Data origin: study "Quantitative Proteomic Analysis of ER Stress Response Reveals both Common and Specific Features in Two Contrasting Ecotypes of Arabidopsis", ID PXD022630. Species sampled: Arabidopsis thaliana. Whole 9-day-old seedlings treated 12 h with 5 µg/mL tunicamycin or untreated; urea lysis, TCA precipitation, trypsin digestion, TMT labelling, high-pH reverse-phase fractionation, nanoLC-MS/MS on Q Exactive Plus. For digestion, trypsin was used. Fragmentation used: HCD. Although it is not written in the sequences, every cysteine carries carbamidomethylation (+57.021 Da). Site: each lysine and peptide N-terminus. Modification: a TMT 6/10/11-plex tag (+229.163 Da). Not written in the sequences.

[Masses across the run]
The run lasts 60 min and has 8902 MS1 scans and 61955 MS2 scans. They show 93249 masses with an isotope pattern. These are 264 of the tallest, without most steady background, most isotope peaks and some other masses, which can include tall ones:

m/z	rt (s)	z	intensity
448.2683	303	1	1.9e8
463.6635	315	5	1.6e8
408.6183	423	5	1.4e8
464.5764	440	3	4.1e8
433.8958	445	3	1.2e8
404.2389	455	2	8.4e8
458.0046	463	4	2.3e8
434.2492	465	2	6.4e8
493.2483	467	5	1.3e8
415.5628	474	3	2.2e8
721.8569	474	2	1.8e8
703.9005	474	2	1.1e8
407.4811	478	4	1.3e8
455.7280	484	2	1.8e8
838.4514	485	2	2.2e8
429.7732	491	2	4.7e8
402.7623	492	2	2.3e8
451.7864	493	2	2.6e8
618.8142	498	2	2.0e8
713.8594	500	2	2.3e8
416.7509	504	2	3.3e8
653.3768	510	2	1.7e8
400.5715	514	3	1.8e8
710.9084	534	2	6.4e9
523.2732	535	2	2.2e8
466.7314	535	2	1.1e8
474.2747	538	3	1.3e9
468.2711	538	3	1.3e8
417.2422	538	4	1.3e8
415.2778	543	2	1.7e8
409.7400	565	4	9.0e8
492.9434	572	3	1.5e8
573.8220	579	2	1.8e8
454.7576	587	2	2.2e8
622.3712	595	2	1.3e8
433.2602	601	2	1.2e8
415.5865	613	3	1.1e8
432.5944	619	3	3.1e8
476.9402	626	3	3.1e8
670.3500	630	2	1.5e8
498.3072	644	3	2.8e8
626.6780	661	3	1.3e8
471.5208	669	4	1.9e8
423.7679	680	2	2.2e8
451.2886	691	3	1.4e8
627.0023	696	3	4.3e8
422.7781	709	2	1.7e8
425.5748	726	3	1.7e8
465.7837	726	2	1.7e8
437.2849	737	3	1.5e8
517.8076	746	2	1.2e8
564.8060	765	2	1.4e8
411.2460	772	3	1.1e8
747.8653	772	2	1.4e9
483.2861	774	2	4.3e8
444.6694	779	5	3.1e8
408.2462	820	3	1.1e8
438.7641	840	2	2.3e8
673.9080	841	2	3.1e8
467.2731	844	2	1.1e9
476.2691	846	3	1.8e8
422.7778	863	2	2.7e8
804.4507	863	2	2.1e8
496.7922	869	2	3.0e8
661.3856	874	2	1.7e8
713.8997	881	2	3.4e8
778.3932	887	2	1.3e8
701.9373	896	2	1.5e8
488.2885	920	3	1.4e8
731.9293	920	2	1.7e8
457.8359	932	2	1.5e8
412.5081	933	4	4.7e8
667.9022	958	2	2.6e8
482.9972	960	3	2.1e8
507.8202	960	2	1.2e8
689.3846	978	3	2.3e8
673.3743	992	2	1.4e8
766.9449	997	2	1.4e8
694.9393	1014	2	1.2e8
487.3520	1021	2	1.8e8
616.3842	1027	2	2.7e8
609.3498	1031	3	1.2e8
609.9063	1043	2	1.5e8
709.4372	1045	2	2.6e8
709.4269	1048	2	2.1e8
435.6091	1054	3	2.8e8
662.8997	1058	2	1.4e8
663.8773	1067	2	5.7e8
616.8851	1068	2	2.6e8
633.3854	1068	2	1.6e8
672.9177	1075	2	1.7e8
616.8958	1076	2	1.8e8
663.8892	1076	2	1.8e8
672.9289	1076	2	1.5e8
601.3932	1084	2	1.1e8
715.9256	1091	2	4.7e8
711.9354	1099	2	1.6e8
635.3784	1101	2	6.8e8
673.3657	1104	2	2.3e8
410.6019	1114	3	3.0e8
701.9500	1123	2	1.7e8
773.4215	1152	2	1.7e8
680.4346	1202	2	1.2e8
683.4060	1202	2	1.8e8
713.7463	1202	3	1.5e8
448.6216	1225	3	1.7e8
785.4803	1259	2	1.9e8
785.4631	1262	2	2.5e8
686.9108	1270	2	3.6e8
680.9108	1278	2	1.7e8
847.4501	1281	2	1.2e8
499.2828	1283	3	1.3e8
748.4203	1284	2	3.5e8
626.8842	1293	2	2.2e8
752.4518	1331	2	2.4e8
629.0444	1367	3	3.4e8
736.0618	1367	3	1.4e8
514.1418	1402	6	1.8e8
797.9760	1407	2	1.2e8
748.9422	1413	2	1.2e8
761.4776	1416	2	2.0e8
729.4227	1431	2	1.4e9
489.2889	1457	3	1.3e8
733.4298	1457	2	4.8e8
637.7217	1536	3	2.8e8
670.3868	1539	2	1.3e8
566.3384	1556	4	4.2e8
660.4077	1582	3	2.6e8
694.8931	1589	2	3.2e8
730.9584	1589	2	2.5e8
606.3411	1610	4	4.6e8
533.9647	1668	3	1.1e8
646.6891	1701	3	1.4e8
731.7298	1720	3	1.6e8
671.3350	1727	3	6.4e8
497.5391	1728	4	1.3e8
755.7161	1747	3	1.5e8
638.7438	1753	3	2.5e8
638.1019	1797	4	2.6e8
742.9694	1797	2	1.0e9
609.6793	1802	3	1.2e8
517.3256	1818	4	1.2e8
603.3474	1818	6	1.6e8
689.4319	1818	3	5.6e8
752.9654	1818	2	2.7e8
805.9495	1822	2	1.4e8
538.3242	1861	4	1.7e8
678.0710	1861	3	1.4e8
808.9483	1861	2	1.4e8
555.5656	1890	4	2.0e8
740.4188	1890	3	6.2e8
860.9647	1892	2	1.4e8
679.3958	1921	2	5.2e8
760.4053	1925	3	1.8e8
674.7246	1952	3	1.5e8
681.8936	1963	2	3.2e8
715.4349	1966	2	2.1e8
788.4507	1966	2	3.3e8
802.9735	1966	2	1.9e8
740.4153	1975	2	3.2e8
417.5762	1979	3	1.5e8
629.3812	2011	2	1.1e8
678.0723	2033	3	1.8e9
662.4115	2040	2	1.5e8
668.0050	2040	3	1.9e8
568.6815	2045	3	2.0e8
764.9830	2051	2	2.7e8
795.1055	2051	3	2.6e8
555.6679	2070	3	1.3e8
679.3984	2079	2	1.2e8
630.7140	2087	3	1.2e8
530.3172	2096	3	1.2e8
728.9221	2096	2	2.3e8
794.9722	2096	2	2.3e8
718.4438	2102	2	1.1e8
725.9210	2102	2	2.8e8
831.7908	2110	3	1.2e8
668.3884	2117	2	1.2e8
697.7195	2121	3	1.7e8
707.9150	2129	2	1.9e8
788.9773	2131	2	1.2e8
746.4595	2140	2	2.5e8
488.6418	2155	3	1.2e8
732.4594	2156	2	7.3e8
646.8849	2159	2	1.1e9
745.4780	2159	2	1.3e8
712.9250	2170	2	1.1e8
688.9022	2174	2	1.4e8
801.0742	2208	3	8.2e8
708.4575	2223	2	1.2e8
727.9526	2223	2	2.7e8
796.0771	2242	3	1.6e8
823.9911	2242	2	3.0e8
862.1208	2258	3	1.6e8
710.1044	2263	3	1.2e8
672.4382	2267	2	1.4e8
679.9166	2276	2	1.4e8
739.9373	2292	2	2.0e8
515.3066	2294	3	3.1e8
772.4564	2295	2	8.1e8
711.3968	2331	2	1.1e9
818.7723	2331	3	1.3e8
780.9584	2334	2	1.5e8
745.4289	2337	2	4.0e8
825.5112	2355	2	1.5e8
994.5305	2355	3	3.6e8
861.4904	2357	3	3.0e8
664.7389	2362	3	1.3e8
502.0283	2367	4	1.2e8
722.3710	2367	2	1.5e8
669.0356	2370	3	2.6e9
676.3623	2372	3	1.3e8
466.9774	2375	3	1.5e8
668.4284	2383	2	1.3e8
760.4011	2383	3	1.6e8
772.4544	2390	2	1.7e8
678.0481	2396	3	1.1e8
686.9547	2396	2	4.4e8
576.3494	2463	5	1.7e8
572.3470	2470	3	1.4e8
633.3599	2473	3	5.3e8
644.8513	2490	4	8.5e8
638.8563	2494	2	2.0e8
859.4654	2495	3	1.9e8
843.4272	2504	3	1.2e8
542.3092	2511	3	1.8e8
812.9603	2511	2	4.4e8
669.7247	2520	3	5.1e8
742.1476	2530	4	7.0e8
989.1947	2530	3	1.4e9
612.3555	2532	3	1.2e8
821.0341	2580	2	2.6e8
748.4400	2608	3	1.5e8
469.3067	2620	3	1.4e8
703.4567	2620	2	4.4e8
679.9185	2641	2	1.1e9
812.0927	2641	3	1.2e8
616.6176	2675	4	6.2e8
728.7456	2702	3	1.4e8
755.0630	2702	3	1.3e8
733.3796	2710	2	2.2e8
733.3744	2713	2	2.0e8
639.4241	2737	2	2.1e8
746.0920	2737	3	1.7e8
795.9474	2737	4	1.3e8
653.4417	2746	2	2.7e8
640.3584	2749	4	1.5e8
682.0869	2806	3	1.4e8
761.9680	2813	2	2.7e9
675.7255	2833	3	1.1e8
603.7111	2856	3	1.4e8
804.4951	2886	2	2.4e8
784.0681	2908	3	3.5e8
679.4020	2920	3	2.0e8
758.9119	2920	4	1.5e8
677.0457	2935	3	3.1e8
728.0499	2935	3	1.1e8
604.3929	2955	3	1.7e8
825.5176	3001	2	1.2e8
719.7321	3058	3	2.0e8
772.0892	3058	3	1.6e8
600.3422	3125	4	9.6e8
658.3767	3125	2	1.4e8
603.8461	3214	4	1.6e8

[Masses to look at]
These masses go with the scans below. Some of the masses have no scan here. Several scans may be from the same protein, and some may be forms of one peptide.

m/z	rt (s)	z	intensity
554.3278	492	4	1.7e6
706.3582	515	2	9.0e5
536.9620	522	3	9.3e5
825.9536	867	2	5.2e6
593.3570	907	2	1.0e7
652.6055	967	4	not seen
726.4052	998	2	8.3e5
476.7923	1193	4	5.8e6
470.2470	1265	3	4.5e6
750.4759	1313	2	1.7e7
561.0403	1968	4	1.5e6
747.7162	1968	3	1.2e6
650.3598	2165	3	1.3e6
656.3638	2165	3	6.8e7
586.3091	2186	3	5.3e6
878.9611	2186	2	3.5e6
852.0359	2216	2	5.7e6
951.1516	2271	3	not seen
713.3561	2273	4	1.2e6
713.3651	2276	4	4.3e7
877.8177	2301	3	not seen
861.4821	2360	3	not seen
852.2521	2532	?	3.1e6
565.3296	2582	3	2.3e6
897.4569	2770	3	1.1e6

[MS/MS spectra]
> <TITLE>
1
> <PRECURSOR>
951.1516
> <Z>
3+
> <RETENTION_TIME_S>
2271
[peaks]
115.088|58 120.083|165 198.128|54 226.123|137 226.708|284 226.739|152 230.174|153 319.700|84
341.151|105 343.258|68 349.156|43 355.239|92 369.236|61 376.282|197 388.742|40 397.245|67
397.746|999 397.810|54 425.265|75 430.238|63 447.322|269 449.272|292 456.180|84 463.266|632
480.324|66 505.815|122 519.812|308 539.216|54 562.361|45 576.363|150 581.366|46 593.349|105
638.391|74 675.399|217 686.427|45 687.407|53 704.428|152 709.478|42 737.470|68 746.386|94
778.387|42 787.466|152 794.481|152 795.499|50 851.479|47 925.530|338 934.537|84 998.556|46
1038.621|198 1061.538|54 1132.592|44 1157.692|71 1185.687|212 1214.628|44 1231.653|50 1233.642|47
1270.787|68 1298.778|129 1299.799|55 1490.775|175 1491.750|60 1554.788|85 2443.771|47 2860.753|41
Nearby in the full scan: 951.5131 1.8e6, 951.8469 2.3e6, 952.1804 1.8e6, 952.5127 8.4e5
Likeliest peptide: LCDQISDAVLDACLEQDPDSK with an M+1 precursor - 90%
Fragment matches:
230.174,whole tag
343.258,b1
376.282,y1
675.399,y4
746.386,b4
1061.538,b7
1132.592,b8
1214.628,b9-NH3
1231.653,b9

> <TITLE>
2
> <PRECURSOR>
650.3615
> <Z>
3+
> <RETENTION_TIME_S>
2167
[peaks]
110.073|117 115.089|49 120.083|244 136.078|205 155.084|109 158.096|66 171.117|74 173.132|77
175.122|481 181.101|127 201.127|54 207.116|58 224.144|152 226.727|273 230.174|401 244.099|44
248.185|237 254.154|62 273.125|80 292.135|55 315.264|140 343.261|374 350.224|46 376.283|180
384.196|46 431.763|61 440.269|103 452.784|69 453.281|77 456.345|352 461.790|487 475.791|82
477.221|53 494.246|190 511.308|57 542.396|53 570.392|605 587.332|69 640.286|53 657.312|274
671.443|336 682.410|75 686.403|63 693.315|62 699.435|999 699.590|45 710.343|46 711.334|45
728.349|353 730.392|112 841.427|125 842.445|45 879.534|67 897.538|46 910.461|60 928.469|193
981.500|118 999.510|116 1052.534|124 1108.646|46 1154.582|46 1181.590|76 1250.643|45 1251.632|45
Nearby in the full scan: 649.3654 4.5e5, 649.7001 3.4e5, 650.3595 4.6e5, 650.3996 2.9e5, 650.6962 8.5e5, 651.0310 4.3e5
Likeliest peptide: IINEPT[Dehydrated]AASLAYGFDR - 65%
Fragment matches:
120.083,imm(F)
136.078,imm(Y)
155.084,internal-T[Dehydrated]A
158.096,y1-NH3
173.132,internal-SL-CO
175.122,y1
181.101,internal-PT[Dehydrated]
201.127,internal-SL
230.174,whole tag
244.099,internal-NE
273.125,y2-NH3
292.135,internal-AYG
315.264,a1
343.261,b1
456.345,b2
477.221,y4-NH3
494.246,y4
542.396,a3
570.392,b3
640.286,y5-NH3
657.312,y5
671.443,a4
682.410,b4-NH3
699.435,b4
710.343,y6-H2O
728.349,y6
841.427,y7
842.445,y7 isotope
879.534,b6
910.461,y8-H2O
928.469,y8
981.500,y9-H2O
999.510,y9
1052.534,y10-H2O
1108.646,b9
1250.643,y12
1251.632,y12 isotope

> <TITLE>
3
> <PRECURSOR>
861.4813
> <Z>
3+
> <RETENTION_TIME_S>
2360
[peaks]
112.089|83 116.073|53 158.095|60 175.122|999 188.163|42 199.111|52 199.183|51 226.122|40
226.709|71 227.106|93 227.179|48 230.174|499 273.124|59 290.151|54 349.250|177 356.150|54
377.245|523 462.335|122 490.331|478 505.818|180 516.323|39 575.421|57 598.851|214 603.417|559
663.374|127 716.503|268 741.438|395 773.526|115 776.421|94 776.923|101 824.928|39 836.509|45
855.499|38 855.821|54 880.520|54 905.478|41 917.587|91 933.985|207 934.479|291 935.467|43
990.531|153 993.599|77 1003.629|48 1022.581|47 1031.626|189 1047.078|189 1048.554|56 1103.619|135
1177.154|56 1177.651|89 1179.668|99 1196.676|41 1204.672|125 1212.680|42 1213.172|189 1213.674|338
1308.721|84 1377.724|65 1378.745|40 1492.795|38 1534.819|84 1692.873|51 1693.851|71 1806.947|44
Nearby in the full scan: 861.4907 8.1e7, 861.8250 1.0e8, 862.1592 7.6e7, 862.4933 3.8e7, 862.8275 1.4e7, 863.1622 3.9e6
Likeliest peptide: FILIGSGNPEEGELRPQLLDR - 99%
Fragment matches:
112.089,imm(R-NH3)
158.095,y1-NH3
175.122,y1
199.111,internal-PE-CO
199.183,internal-IL-CO
226.122,internal-PQ
227.106,internal-PE
227.179,internal-IL
230.174,whole tag
273.124,y2-NH3
290.151,y2
349.250,a1
356.150,internal-PEE
377.245,b1
462.335,a2
490.331,b2
505.818,y8++
516.323,y4
575.421,a3
598.851,y10++
603.417,b3
663.374,y11++
716.503,b4
741.438,y6
773.526,b5
776.421,y13++
776.923,y13++ isotope
824.928,y14-NH3++
855.821,precursor-NH3+++
880.520,y7-NH3
905.478,y16++
917.587,b7
933.985,y17++
934.479,y17++ isotope
990.531,y18++
993.599,y8-NH3
1003.629,a8
1031.626,b8
1047.078,y19++
1103.619,y20++
1179.668,y10-NH3
1204.672,b20++
1308.721,y11-NH3
1534.819,y13-NH3

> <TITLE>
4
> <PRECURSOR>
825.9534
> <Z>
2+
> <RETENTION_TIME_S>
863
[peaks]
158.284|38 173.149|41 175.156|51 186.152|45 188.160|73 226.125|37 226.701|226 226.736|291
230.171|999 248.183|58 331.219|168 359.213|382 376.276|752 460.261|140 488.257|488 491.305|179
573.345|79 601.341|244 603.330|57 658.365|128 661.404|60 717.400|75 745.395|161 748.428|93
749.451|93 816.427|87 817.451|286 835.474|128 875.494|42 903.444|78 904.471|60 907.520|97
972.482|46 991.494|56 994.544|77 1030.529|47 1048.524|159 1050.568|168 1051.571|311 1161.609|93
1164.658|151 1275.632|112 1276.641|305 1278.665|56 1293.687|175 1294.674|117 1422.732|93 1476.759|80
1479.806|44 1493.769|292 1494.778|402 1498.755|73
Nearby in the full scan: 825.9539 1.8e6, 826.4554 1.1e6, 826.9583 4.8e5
Likeliest peptide: EEIGSASSGIDK - 90%
Fragment matches:
230.171,whole tag
331.219,a1
359.213,b1
376.276,y1
460.261,a2
488.257,b2
491.305,y2
573.345,a3
601.341,b3
658.365,b4
661.404,y4
717.400,a5
745.395,b5
816.427,b6
817.451,precursor-NH3++
835.474,y6
972.482,b8-H2O
1050.568,y9
1275.632,b11

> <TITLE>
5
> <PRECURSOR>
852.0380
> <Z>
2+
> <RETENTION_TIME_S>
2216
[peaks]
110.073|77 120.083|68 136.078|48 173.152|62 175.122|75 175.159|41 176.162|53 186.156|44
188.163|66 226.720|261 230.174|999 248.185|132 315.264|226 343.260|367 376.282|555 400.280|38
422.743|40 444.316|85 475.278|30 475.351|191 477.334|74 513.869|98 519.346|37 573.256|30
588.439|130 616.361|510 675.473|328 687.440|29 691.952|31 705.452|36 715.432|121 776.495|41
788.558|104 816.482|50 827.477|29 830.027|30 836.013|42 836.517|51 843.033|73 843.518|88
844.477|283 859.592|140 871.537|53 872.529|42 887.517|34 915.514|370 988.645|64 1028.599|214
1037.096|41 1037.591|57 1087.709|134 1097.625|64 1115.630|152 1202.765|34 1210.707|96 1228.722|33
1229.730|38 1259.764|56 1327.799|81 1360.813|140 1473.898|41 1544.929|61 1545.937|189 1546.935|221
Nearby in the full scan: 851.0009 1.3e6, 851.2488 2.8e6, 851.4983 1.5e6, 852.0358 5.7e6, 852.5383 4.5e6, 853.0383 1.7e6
Likeliest peptide: ITGDVEAISLVK - 99%
Fragment matches:
230.174,whole tag
315.264,a1
343.260,b1
376.282,y1
444.316,b2
475.351,y2
588.439,y3
616.361,b4
675.473,y4
687.440,a5
715.432,b5
788.558,y5
816.482,a6
843.033,precursor-H2O++
843.518,precursor-NH3++
844.477,b6
859.592,y6
887.517,a7
915.514,b7
988.645,y7
1028.599,b8
1087.709,y8
1097.625,b9-H2O
1115.630,b9
1210.707,b10-H2O
1228.722,b10
1229.730,b10 isotope
1259.764,y10
1327.799,b11
1360.813,y11

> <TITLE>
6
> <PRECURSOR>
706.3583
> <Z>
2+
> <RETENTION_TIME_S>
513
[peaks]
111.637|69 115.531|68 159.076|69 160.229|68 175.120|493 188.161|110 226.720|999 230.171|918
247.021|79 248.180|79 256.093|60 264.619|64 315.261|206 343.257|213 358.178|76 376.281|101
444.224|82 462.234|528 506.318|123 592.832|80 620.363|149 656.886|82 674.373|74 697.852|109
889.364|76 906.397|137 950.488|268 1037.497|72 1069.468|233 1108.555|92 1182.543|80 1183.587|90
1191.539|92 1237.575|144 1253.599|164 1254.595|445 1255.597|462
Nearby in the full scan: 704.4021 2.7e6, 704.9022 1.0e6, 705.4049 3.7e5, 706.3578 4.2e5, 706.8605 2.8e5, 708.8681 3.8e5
Likeliest peptide: LYNSQDSAER - 99%
Fragment matches:
159.076,internal-SA
175.120,y1
230.171,whole tag
315.261,a1
343.257,b1
358.178,y3-NH3
444.224,y4-H2O
462.234,y4
506.318,b2
620.363,b3
697.852,precursor-NH3++
889.364,y8-NH3
906.397,y8
950.488,b6
1037.497,b7
1069.468,y9
1108.555,b8
1237.575,b9

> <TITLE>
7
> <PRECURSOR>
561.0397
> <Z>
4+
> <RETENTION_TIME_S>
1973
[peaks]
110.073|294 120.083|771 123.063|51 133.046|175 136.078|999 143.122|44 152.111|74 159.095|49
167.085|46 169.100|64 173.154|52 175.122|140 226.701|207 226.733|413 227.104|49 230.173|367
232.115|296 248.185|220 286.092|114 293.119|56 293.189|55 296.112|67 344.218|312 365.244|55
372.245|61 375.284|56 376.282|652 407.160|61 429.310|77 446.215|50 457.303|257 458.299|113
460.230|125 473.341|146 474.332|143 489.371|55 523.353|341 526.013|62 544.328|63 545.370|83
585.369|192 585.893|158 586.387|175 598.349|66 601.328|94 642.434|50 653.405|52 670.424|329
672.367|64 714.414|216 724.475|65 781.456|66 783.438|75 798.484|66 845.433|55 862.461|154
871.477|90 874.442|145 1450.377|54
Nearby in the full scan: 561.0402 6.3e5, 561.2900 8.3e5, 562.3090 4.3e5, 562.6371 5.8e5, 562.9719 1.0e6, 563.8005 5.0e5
Likeliest peptide: NIQECYENYQFFK - 99%
Fragment matches:
120.083,imm(F)
133.046,imm(C(cam))
136.078,imm(Y)
230.173,whole tag
293.119,internal-YE
344.218,b1
376.282,y1
407.160,internal-YEN
429.310,a2
457.303,b2
458.299,b2 isotope
523.353,y2
585.369,b3
670.424,y3
714.414,b4
781.456,y4-NH3
798.484,y4
874.442,b5

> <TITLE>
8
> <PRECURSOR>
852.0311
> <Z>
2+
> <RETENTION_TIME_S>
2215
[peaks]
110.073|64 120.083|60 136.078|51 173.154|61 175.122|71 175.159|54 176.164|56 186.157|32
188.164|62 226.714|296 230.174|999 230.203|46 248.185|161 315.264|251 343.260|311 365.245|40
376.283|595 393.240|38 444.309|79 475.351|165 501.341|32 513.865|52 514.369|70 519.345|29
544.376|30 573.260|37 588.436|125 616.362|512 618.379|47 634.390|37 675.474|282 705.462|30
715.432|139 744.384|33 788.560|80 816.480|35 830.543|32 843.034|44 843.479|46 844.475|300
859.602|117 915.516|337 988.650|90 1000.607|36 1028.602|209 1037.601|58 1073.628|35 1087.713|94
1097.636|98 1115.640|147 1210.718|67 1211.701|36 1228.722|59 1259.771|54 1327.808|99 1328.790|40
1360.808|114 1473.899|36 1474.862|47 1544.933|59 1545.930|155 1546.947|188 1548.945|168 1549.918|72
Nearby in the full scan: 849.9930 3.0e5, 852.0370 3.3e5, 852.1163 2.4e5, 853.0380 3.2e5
Same precursor as scan 5 and at about the same time. Shared peaks include that scan's y3, y4, y5, y6, y7, y8, y10 and y11.
Likeliest peptide: ITGDVEAISLVK - 99%
Fragment matches:
230.174,whole tag
315.264,a1
343.260,b1
376.283,y1
444.309,b2
475.351,y2
588.436,y3
616.362,b4
675.474,y4
715.432,b5
788.560,y5
816.480,a6
843.034,precursor-H2O++
844.475,b6
859.602,y6
915.516,b7
988.650,y7
1000.607,a8
1028.602,b8
1087.713,y8
1097.636,b9-H2O
1115.640,b9
1210.718,b10-H2O
1228.722,b10
1259.771,y10
1327.808,b11
1328.790,b11 isotope
1360.808,y11

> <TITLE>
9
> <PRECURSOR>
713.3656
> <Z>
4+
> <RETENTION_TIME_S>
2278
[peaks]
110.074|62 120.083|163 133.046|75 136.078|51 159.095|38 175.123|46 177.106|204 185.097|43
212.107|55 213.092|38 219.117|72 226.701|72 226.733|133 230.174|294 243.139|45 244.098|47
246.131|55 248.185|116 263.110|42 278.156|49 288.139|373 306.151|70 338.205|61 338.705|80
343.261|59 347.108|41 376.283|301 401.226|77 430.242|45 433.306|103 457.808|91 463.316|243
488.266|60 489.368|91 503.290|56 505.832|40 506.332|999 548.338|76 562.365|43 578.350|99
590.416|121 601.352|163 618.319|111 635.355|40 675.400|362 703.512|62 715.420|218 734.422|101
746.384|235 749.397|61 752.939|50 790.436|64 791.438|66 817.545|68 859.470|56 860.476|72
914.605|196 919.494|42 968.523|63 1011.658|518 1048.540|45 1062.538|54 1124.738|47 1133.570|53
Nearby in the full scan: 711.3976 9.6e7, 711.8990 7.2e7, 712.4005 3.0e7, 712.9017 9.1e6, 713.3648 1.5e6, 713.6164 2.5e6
Likeliest peptide: LCDQISDAVLDACLEQDPDSK - 99%
Fragment matches:
133.046,imm(C(cam))
230.174,whole tag
338.205,y4++
343.261,b1
347.108,internal-DAC
376.283,y1
463.316,y2
503.290,b2
578.350,y3
618.319,b3
675.400,y4
746.384,b4
790.436,y5
859.470,b5

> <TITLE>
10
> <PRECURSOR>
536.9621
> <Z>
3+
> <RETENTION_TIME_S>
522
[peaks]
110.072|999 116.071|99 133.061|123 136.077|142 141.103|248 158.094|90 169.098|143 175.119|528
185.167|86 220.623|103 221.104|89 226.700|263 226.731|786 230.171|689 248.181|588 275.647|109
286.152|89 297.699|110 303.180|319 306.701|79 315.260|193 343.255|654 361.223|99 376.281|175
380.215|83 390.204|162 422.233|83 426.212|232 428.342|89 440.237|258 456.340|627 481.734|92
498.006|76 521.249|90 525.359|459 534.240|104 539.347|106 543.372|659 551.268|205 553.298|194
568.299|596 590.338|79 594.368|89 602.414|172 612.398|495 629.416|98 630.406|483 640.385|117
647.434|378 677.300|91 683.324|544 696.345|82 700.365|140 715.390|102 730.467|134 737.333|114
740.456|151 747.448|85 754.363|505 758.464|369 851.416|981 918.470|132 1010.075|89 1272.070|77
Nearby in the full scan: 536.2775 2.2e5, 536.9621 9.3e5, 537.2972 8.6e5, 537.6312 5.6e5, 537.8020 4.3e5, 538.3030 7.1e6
Likeliest peptide: ILSSQPADQHQR - 90%
Fragment matches:
110.072,imm(H)
141.103,internal-PA-CO
158.094,y1-NH3
169.098,internal-PA
175.119,y1
220.623,y3++
230.171,whole tag
286.152,y2-NH3
303.180,y2
315.260,a1
343.255,b1
422.233,y3-H2O
426.212,y7++
428.342,a2
440.237,y3
456.340,b2
525.359,b3-H2O
543.372,b3
551.268,y4-NH3
568.299,y4
602.414,a4
612.398,b4-H2O
630.406,b4
677.300,internal-PADQHQ
683.324,y5
730.467,a5
737.333,y6-NH3
740.456,b5-H2O
754.363,y6
758.464,b5
851.416,y7

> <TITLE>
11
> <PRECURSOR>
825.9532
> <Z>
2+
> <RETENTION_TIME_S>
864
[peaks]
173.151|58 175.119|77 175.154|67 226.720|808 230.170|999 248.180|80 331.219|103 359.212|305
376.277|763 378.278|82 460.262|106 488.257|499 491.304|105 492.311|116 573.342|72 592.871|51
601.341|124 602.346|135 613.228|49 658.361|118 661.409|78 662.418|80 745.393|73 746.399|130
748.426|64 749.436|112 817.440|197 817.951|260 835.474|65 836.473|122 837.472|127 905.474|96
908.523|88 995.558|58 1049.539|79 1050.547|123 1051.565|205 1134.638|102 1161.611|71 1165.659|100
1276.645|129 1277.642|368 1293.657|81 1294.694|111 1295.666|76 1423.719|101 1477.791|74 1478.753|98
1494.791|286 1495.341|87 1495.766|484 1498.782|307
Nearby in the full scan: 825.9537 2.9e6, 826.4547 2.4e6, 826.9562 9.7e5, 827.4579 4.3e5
Same precursor as scan 4 and at about the same time. The peaks in common include that scan's b2, b3, b4, b5, y1, y2, y4 and y6.
Likeliest peptide: EEIGSASSGIDK - 90%
Fragment matches:
230.170,whole tag
331.219,a1
359.212,b1
376.277,y1
460.262,a2
488.257,b2
491.304,y2
573.342,a3
601.341,b3
658.361,b4
661.409,y4
745.393,b5
817.440,precursor-NH3++
817.951,precursor-NH3++ isotope
835.474,y6

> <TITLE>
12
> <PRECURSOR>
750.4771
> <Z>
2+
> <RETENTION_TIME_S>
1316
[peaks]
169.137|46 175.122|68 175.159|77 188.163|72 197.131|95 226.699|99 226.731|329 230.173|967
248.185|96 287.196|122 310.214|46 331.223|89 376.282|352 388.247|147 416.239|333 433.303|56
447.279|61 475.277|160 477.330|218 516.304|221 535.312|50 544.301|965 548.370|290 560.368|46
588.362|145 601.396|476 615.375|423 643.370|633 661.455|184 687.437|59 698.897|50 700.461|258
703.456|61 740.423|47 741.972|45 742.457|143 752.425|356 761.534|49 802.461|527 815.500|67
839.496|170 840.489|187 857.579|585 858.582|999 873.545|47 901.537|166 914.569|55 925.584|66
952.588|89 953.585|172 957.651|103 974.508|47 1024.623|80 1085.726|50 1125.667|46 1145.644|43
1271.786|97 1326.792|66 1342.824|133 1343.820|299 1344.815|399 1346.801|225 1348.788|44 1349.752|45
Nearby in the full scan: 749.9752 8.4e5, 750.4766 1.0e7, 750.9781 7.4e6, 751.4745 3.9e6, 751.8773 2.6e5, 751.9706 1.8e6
Likeliest peptide: GEQVPVIATK - 99%
Fragment matches:
230.173,whole tag
287.196,b1
310.214,internal-PVI
376.282,y1
388.247,a2
416.239,b2
477.330,y2
516.304,a3
544.301,b3
548.370,y3
615.375,a4
643.370,b4
661.455,y4
740.423,b5
839.496,b6
857.579,y6
952.588,b7
Looks chimeric with: TGSIVDVPAGK (2+, m/z 751.46): y2 433.303, b3 475.277, b4 588.362, y4 601.396, b5 687.437, y5 700.461, b6 802.461, y6 815.500, b7 901.537, y7 914.569

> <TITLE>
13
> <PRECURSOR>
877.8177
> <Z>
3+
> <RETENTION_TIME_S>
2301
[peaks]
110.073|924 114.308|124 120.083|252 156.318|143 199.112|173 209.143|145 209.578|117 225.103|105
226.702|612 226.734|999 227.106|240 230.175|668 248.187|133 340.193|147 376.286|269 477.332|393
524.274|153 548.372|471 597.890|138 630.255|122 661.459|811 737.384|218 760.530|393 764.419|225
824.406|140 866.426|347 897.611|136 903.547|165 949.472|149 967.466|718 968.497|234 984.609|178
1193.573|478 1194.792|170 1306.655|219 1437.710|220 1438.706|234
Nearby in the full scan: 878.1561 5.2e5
Likeliest peptide: GYATDETPELMPLSHVLATK - 99%
Fragment matches:
110.073,imm(H)
199.112,internal-TP
225.103,internal-SH
227.106,internal-PE
230.175,whole tag
340.193,internal-PEL
376.286,y1
477.332,y2
548.372,y3
597.890,y9++
661.459,y4
737.384,b5
760.530,y5
866.426,b6
949.472,b7-H2O
967.466,b7
984.609,y7
1193.573,b9
1306.655,b10
1437.710,b11
1438.706,b11 isotope

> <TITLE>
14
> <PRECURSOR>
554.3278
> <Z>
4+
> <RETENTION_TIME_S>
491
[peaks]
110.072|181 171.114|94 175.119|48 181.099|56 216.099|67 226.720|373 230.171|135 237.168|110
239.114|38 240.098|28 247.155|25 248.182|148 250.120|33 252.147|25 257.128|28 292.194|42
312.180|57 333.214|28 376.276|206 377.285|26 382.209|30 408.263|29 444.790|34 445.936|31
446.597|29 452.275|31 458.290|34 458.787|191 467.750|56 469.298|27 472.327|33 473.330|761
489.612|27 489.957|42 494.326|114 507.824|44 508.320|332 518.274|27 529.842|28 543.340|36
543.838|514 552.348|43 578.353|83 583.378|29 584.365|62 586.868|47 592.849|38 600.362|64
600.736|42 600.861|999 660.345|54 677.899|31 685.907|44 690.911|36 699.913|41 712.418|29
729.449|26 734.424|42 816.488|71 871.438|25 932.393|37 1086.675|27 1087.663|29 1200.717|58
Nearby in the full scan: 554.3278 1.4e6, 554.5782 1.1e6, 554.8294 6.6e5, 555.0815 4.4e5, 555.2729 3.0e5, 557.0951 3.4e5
Likeliest peptide: KNNTVANPTSQQPK - 90%
Fragment matches:
171.114,internal-VA
216.099,internal-NT
230.171,whole tag
237.168,y2++
257.128,internal-QQ
376.276,y1
377.285,y1 isotope
382.209,internal-VANP
408.263,b3++
458.787,b4++
473.330,y2
508.320,b5++
543.838,b6++
583.378,y3-H2O
584.365,y3-NH3
600.861,b7++
690.911,b9-H2O++
699.913,b9++
712.418,y4-NH3
729.449,y4
734.424,b10-H2O++
816.488,y5
1086.675,b6
1087.663,b6 isotope
1200.717,b7

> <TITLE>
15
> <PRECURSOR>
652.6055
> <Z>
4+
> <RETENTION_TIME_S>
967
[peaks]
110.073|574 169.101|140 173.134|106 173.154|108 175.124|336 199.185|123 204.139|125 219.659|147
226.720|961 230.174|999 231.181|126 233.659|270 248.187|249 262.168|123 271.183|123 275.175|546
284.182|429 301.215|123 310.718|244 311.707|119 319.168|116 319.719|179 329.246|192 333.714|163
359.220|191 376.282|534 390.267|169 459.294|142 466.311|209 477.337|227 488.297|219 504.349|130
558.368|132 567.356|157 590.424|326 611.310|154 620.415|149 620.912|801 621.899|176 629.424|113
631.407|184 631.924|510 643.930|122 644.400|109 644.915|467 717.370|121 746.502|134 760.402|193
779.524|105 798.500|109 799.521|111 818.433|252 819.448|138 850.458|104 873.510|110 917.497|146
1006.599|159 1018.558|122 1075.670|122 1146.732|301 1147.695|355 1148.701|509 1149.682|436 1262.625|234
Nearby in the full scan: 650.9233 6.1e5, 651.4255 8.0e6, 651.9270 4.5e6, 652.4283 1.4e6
Likeliest peptide: VHTVLISTQHDETVTNDEIAR - 99%
Fragment matches:
110.073,imm(H)
175.124,y1
230.174,whole tag
231.181,whole tag isotope
233.659,b2++
275.175,b3-H2O++
284.182,b3++
329.246,b1
333.714,b4++
390.267,b5++
466.311,b2
488.297,y4
567.356,b3
717.370,y6
760.402,y20+++
779.524,b5
818.433,y7
819.448,y7 isotope
917.497,y8
1018.558,y9
1262.625,y11

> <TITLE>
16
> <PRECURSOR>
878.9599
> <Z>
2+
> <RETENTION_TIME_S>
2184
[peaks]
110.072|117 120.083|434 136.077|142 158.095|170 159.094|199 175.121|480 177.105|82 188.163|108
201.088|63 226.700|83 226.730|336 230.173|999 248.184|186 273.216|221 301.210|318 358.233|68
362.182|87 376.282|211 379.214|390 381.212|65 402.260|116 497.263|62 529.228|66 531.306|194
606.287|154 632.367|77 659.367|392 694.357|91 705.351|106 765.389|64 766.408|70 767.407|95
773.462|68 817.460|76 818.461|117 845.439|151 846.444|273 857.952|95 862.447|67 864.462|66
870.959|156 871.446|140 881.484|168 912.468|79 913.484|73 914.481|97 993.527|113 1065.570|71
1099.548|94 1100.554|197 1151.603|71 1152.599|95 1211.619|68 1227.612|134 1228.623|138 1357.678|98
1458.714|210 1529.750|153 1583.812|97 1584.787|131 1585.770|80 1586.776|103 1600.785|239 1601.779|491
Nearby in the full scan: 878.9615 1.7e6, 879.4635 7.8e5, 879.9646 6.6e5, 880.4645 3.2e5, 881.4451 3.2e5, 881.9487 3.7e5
Likeliest peptide: ATEQWFASVEGFR - 99%
Fragment matches:
120.083,imm(F)
158.095,y1-NH3
159.094,imm(W)
175.121,y1
230.173,whole tag
273.216,a1
301.210,b1
362.182,y3-NH3
379.214,y3
402.260,b2
531.306,b3
659.367,b4
694.357,y6
765.389,y7
817.460,a5
845.439,b5
912.468,y8
913.484,y8 isotope

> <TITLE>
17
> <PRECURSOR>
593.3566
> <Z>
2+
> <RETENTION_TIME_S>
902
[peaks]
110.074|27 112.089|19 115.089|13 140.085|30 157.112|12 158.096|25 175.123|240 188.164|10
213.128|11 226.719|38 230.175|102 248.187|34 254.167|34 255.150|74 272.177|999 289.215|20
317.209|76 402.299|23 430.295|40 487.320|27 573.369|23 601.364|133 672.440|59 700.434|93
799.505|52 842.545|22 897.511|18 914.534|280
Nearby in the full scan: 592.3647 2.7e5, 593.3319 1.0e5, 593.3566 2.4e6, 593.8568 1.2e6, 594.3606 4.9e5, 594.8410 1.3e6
Likeliest peptide: SLGNVVDPR - 99%
Fragment matches:
112.089,imm(R-NH3)
157.112,y1-H2O
158.096,y1-NH3
175.123,y1
230.175,whole tag
254.167,y2-H2O
255.150,y2-NH3
272.177,y2
289.215,a1
317.209,b1
402.299,a2
430.295,b2
487.320,b3
573.369,a4
601.364,b4
672.440,a5
700.434,b5
799.505,b6
897.511,b7-NH3
914.534,b7

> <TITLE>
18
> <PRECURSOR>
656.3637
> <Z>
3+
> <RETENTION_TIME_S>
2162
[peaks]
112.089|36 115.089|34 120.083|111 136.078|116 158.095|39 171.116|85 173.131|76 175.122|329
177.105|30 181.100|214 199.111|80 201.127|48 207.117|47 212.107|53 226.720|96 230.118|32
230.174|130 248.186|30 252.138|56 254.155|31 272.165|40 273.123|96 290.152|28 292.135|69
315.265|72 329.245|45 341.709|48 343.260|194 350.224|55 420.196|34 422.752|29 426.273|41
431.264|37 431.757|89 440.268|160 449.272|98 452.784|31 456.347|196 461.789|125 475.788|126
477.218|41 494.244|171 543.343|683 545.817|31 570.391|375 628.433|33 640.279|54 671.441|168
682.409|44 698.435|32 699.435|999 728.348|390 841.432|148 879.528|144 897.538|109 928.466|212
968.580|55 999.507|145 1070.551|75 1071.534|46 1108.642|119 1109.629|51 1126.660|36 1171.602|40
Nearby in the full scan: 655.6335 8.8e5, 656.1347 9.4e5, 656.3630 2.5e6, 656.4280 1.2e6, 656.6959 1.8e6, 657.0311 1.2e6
Likeliest peptide: IINEPTAASLAYGFDR - 99%
Fragment matches:
112.089,imm(R-NH3)
120.083,imm(F)
136.078,imm(Y)
158.095,y1-NH3
171.116,internal-PT-CO
173.131,internal-SL-CO
175.122,y1
181.100,internal-PT-H2O
199.111,internal-PT
201.127,internal-SL
212.107,internal-AAS-H2O
230.118,internal-AAS
230.174,whole tag
254.155,internal-ASL-H2O
272.165,internal-ASL
273.123,y2-NH3
290.152,y2
292.135,internal-AYG
315.265,a1
343.260,b1
420.196,y3-NH3
456.347,b2
477.218,y4-NH3
494.244,y4
570.391,b3
640.279,y5-NH3
671.441,a4
682.409,b4-NH3
699.435,b4
728.348,y6
841.432,y7
879.528,b6-H2O
897.538,b6
928.466,y8
968.580,b7
999.507,y9
1070.551,y10
1108.642,b9-H2O
1109.629,b9-NH3
1126.660,b9
1171.602,y11

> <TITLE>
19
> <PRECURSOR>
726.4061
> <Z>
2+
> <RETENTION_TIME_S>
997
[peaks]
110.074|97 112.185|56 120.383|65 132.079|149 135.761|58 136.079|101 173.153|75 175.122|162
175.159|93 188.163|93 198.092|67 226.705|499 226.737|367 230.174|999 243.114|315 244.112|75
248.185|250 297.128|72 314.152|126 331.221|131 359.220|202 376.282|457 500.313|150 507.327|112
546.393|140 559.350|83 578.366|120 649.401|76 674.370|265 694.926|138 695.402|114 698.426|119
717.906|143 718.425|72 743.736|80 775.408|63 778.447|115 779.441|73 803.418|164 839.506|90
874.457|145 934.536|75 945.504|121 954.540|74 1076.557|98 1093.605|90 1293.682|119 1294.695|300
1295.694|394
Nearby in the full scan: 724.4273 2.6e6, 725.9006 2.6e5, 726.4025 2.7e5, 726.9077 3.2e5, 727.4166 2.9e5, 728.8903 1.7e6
Likeliest peptide: ESLDEAAMK - 99%
Fragment matches:
230.174,whole tag
331.221,a1
359.220,b1
376.282,y1
507.327,y2
559.350,b3
578.366,y3
649.401,y4
674.370,b4
717.906,precursor-NH3++
778.447,y5
779.441,y5 isotope
803.418,b5
874.457,b6
945.504,b7
1076.557,y8-NH3
1093.605,y8

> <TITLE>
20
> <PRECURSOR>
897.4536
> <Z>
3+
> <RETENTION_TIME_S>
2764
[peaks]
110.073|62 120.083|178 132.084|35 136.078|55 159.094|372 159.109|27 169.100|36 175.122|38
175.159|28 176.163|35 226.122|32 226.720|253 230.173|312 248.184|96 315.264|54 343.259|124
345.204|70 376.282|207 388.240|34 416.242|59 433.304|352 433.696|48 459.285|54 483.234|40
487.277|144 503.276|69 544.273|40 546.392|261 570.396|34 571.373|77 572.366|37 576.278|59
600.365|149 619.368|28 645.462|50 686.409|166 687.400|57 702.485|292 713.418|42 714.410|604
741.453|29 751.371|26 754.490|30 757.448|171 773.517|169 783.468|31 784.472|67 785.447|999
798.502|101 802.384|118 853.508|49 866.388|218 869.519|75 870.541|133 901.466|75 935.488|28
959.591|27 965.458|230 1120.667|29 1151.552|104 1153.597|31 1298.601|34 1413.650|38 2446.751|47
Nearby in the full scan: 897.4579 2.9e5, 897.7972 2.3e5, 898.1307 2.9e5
Likeliest peptide: GTDTM[Oxidation]DVWFDSGSSWAGVLGK - 99%
Fragment matches:
120.083,imm(F)
159.094,imm(W)
230.173,whole tag
376.282,y1
388.240,b2
433.304,y2
503.276,b3
546.392,y3
645.462,y4
702.485,y5
751.371,b5
773.517,y6
802.384,b6-CH4SO
866.388,b6
901.466,b7-CH4SO
959.591,y7
965.458,b7
1151.552,b8
1298.601,b9
1413.650,b10

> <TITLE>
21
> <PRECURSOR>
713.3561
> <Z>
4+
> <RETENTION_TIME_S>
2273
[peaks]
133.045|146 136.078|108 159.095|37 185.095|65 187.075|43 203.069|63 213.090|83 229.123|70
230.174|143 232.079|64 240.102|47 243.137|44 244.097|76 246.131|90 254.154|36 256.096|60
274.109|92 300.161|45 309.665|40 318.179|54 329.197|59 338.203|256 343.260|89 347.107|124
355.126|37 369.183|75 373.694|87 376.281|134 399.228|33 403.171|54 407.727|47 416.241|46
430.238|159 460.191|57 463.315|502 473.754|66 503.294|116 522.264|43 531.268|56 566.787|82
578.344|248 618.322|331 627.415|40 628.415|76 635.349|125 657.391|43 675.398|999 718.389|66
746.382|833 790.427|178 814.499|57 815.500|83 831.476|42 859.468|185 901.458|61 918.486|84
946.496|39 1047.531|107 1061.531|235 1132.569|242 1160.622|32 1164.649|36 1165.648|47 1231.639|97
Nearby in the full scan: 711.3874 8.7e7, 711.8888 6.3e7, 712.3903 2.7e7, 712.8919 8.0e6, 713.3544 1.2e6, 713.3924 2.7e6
Same precursor as scan 9 and at about the same time. Recurring here: scan 9's b4, b5, y1, y2, y3, y4, y4++ and y5.
Likeliest peptide: LCDQISDAVLDACLEQDPDSK - 99%
Fragment matches:
133.045,imm(C(cam))
185.095,internal-DP-CO
187.075,internal-DA
203.069,internal-SD
213.090,internal-DP
229.123,internal-LD
230.174,whole tag
232.079,internal-AC
243.137,internal-LE
244.097,internal-DQ
256.096,internal-SDA-H2O
274.109,internal-SDA
300.161,internal-LDA
329.197,y4-H2O++
338.203,y4++
343.260,b1
347.107,internal-DAC
376.281,y1
399.228,internal-DAVL
403.171,internal-CLE
460.191,internal-LDAC
463.315,y2
503.294,b2
578.344,y3
618.322,b3
657.391,y4-H2O
675.398,y4
718.389,a4
746.382,b4
790.427,y5
831.476,a5
859.468,b5
901.458,y6-NH3
918.486,y6
946.496,b6
1047.531,y7
1061.531,b7
1132.569,b8
1160.622,y8
1231.639,b9

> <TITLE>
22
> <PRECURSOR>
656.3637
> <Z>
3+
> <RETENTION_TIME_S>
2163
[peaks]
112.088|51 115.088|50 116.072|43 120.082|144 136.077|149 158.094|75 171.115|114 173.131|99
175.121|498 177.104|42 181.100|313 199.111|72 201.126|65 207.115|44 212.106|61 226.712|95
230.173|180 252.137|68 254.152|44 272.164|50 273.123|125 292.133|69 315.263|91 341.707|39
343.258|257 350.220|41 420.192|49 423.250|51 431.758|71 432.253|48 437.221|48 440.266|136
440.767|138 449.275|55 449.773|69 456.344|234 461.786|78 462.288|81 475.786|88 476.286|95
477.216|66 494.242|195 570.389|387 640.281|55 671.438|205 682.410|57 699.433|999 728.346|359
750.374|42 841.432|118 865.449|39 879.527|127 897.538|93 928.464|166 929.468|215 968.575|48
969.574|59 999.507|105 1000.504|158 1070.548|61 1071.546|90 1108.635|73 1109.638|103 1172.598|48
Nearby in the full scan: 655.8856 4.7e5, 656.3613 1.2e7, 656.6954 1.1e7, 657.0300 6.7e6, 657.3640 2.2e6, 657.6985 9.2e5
The same precursor as scan 18 and at about the same time. Shared peaks include scan 18's b7, y1, y4, y6, y7, y8, y9 and y10.
Likeliest peptide: IINEPTAASLAYGFDR - 99%
Fragment matches:
112.088,imm(R-NH3)
120.082,imm(F)
136.077,imm(Y)
158.094,y1-NH3
171.115,internal-PT-CO
173.131,internal-SL-CO
175.121,y1
181.100,internal-PT-H2O
199.111,internal-PT
201.126,internal-SL
230.173,whole tag
254.152,internal-ASL-H2O
272.164,internal-ASL
273.123,y2-NH3
292.133,internal-AYG
315.263,a1
343.258,b1
420.192,y3-NH3
437.221,y3
456.344,b2
477.216,y4-NH3
494.242,y4
570.389,b3
640.281,y5-NH3
671.438,a4
682.410,b4-NH3
699.433,b4
728.346,y6
841.432,y7
879.527,b6-H2O
897.538,b6
928.464,y8
968.575,b7
999.507,y9
1070.548,y10
1108.635,b9-H2O

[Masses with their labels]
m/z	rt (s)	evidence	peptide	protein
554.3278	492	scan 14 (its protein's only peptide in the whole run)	KNNTVANPTSQQPK	DDI1 (rests on one peptide)
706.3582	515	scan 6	LYNSQDSAER	hypothetical protein (A0A384L334)
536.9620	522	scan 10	ILSSQPADQHQR	hypothetical protein (A0A384L334)
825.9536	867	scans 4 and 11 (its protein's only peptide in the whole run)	EEIGSASSGIDK	PGD1 (rests on one peptide)
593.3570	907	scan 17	SLGNVVDPR	OVA2
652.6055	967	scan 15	VHTVLISTQHDETVTNDEIAR	SAM2 (or a close relative)
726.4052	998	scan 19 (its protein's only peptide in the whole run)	ESLDEAAMK	LUG (rests on one peptide)
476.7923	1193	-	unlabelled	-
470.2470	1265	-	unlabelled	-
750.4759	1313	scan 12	GEQVPVIATK	CHLI1
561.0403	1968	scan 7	NIQECYENYQFFK	OVA2
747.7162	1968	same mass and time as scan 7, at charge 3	NIQECYENYQFFK	OVA2
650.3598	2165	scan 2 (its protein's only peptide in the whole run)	IINEPT[Dehydrated]AASLAYGFDR (uncertain)	HSP70-6, if the peptide is right (rests on one peptide)
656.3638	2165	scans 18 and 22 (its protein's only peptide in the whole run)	IINEPTAASLAYGFDR	HSP70-6 (rests on one peptide)
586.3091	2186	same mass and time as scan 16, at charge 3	ATEQWFASVEGFR	OVA2
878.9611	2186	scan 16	ATEQWFASVEGFR	OVA2
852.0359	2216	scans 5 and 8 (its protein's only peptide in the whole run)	ITGDVEAISLVK	DHAPRD (rests on one peptide)
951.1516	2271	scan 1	LCDQISDAVLDACLEQDPDSK with an M+1 precursor	SAM2 (or a close relative)
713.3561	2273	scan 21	LCDQISDAVLDACLEQDPDSK	SAM2 (or a close relative)
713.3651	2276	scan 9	LCDQISDAVLDACLEQDPDSK	SAM2 (or a close relative)
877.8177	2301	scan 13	GYATDETPELMPLSHVLATK	SAM2 (or a close relative)
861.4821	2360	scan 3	FILIGSGNPEEGELRPQLLDR	CHLI1 (or a close relative)
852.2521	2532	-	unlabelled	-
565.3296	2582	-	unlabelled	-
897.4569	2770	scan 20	GTDTM[Oxidation]DVWFDSGSSWAGVLGK	OVA2

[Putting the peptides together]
- Scans 1, 9, 13, 15 and 21: 3 peptides of S-adenosylmethionine synthase 2 (SAM2, P17562). These scans cover residues 19-39, 128-147 and 188-208 of its 393 residues. Each could also come from a close relative.
- Scans 3 and 12: 2 peptides of Magnesium-chelatase subunit ChlI-1, chloroplastic (CHLI1, P16127). These scans cover residues 168-177 and 262-282 of its 424 residues. 1 of the peptides could also come from a close relative.
- Scans 6 and 10: 2 peptides of hypothetical protein (AXX17_At5g05620, A0A384L334). These scans cover residues 14-23 and 1002-1013 of its 1051 residues.
- Scans 7, 16, 17 and 20: 4 peptides of Isoleucine--tRNA ligase, chloroplastic/mitochondrial (OVA2, Q8RXK8). These scans cover residues 538-550, 649-669, 727-735 and 827-839 of its 1093 residues.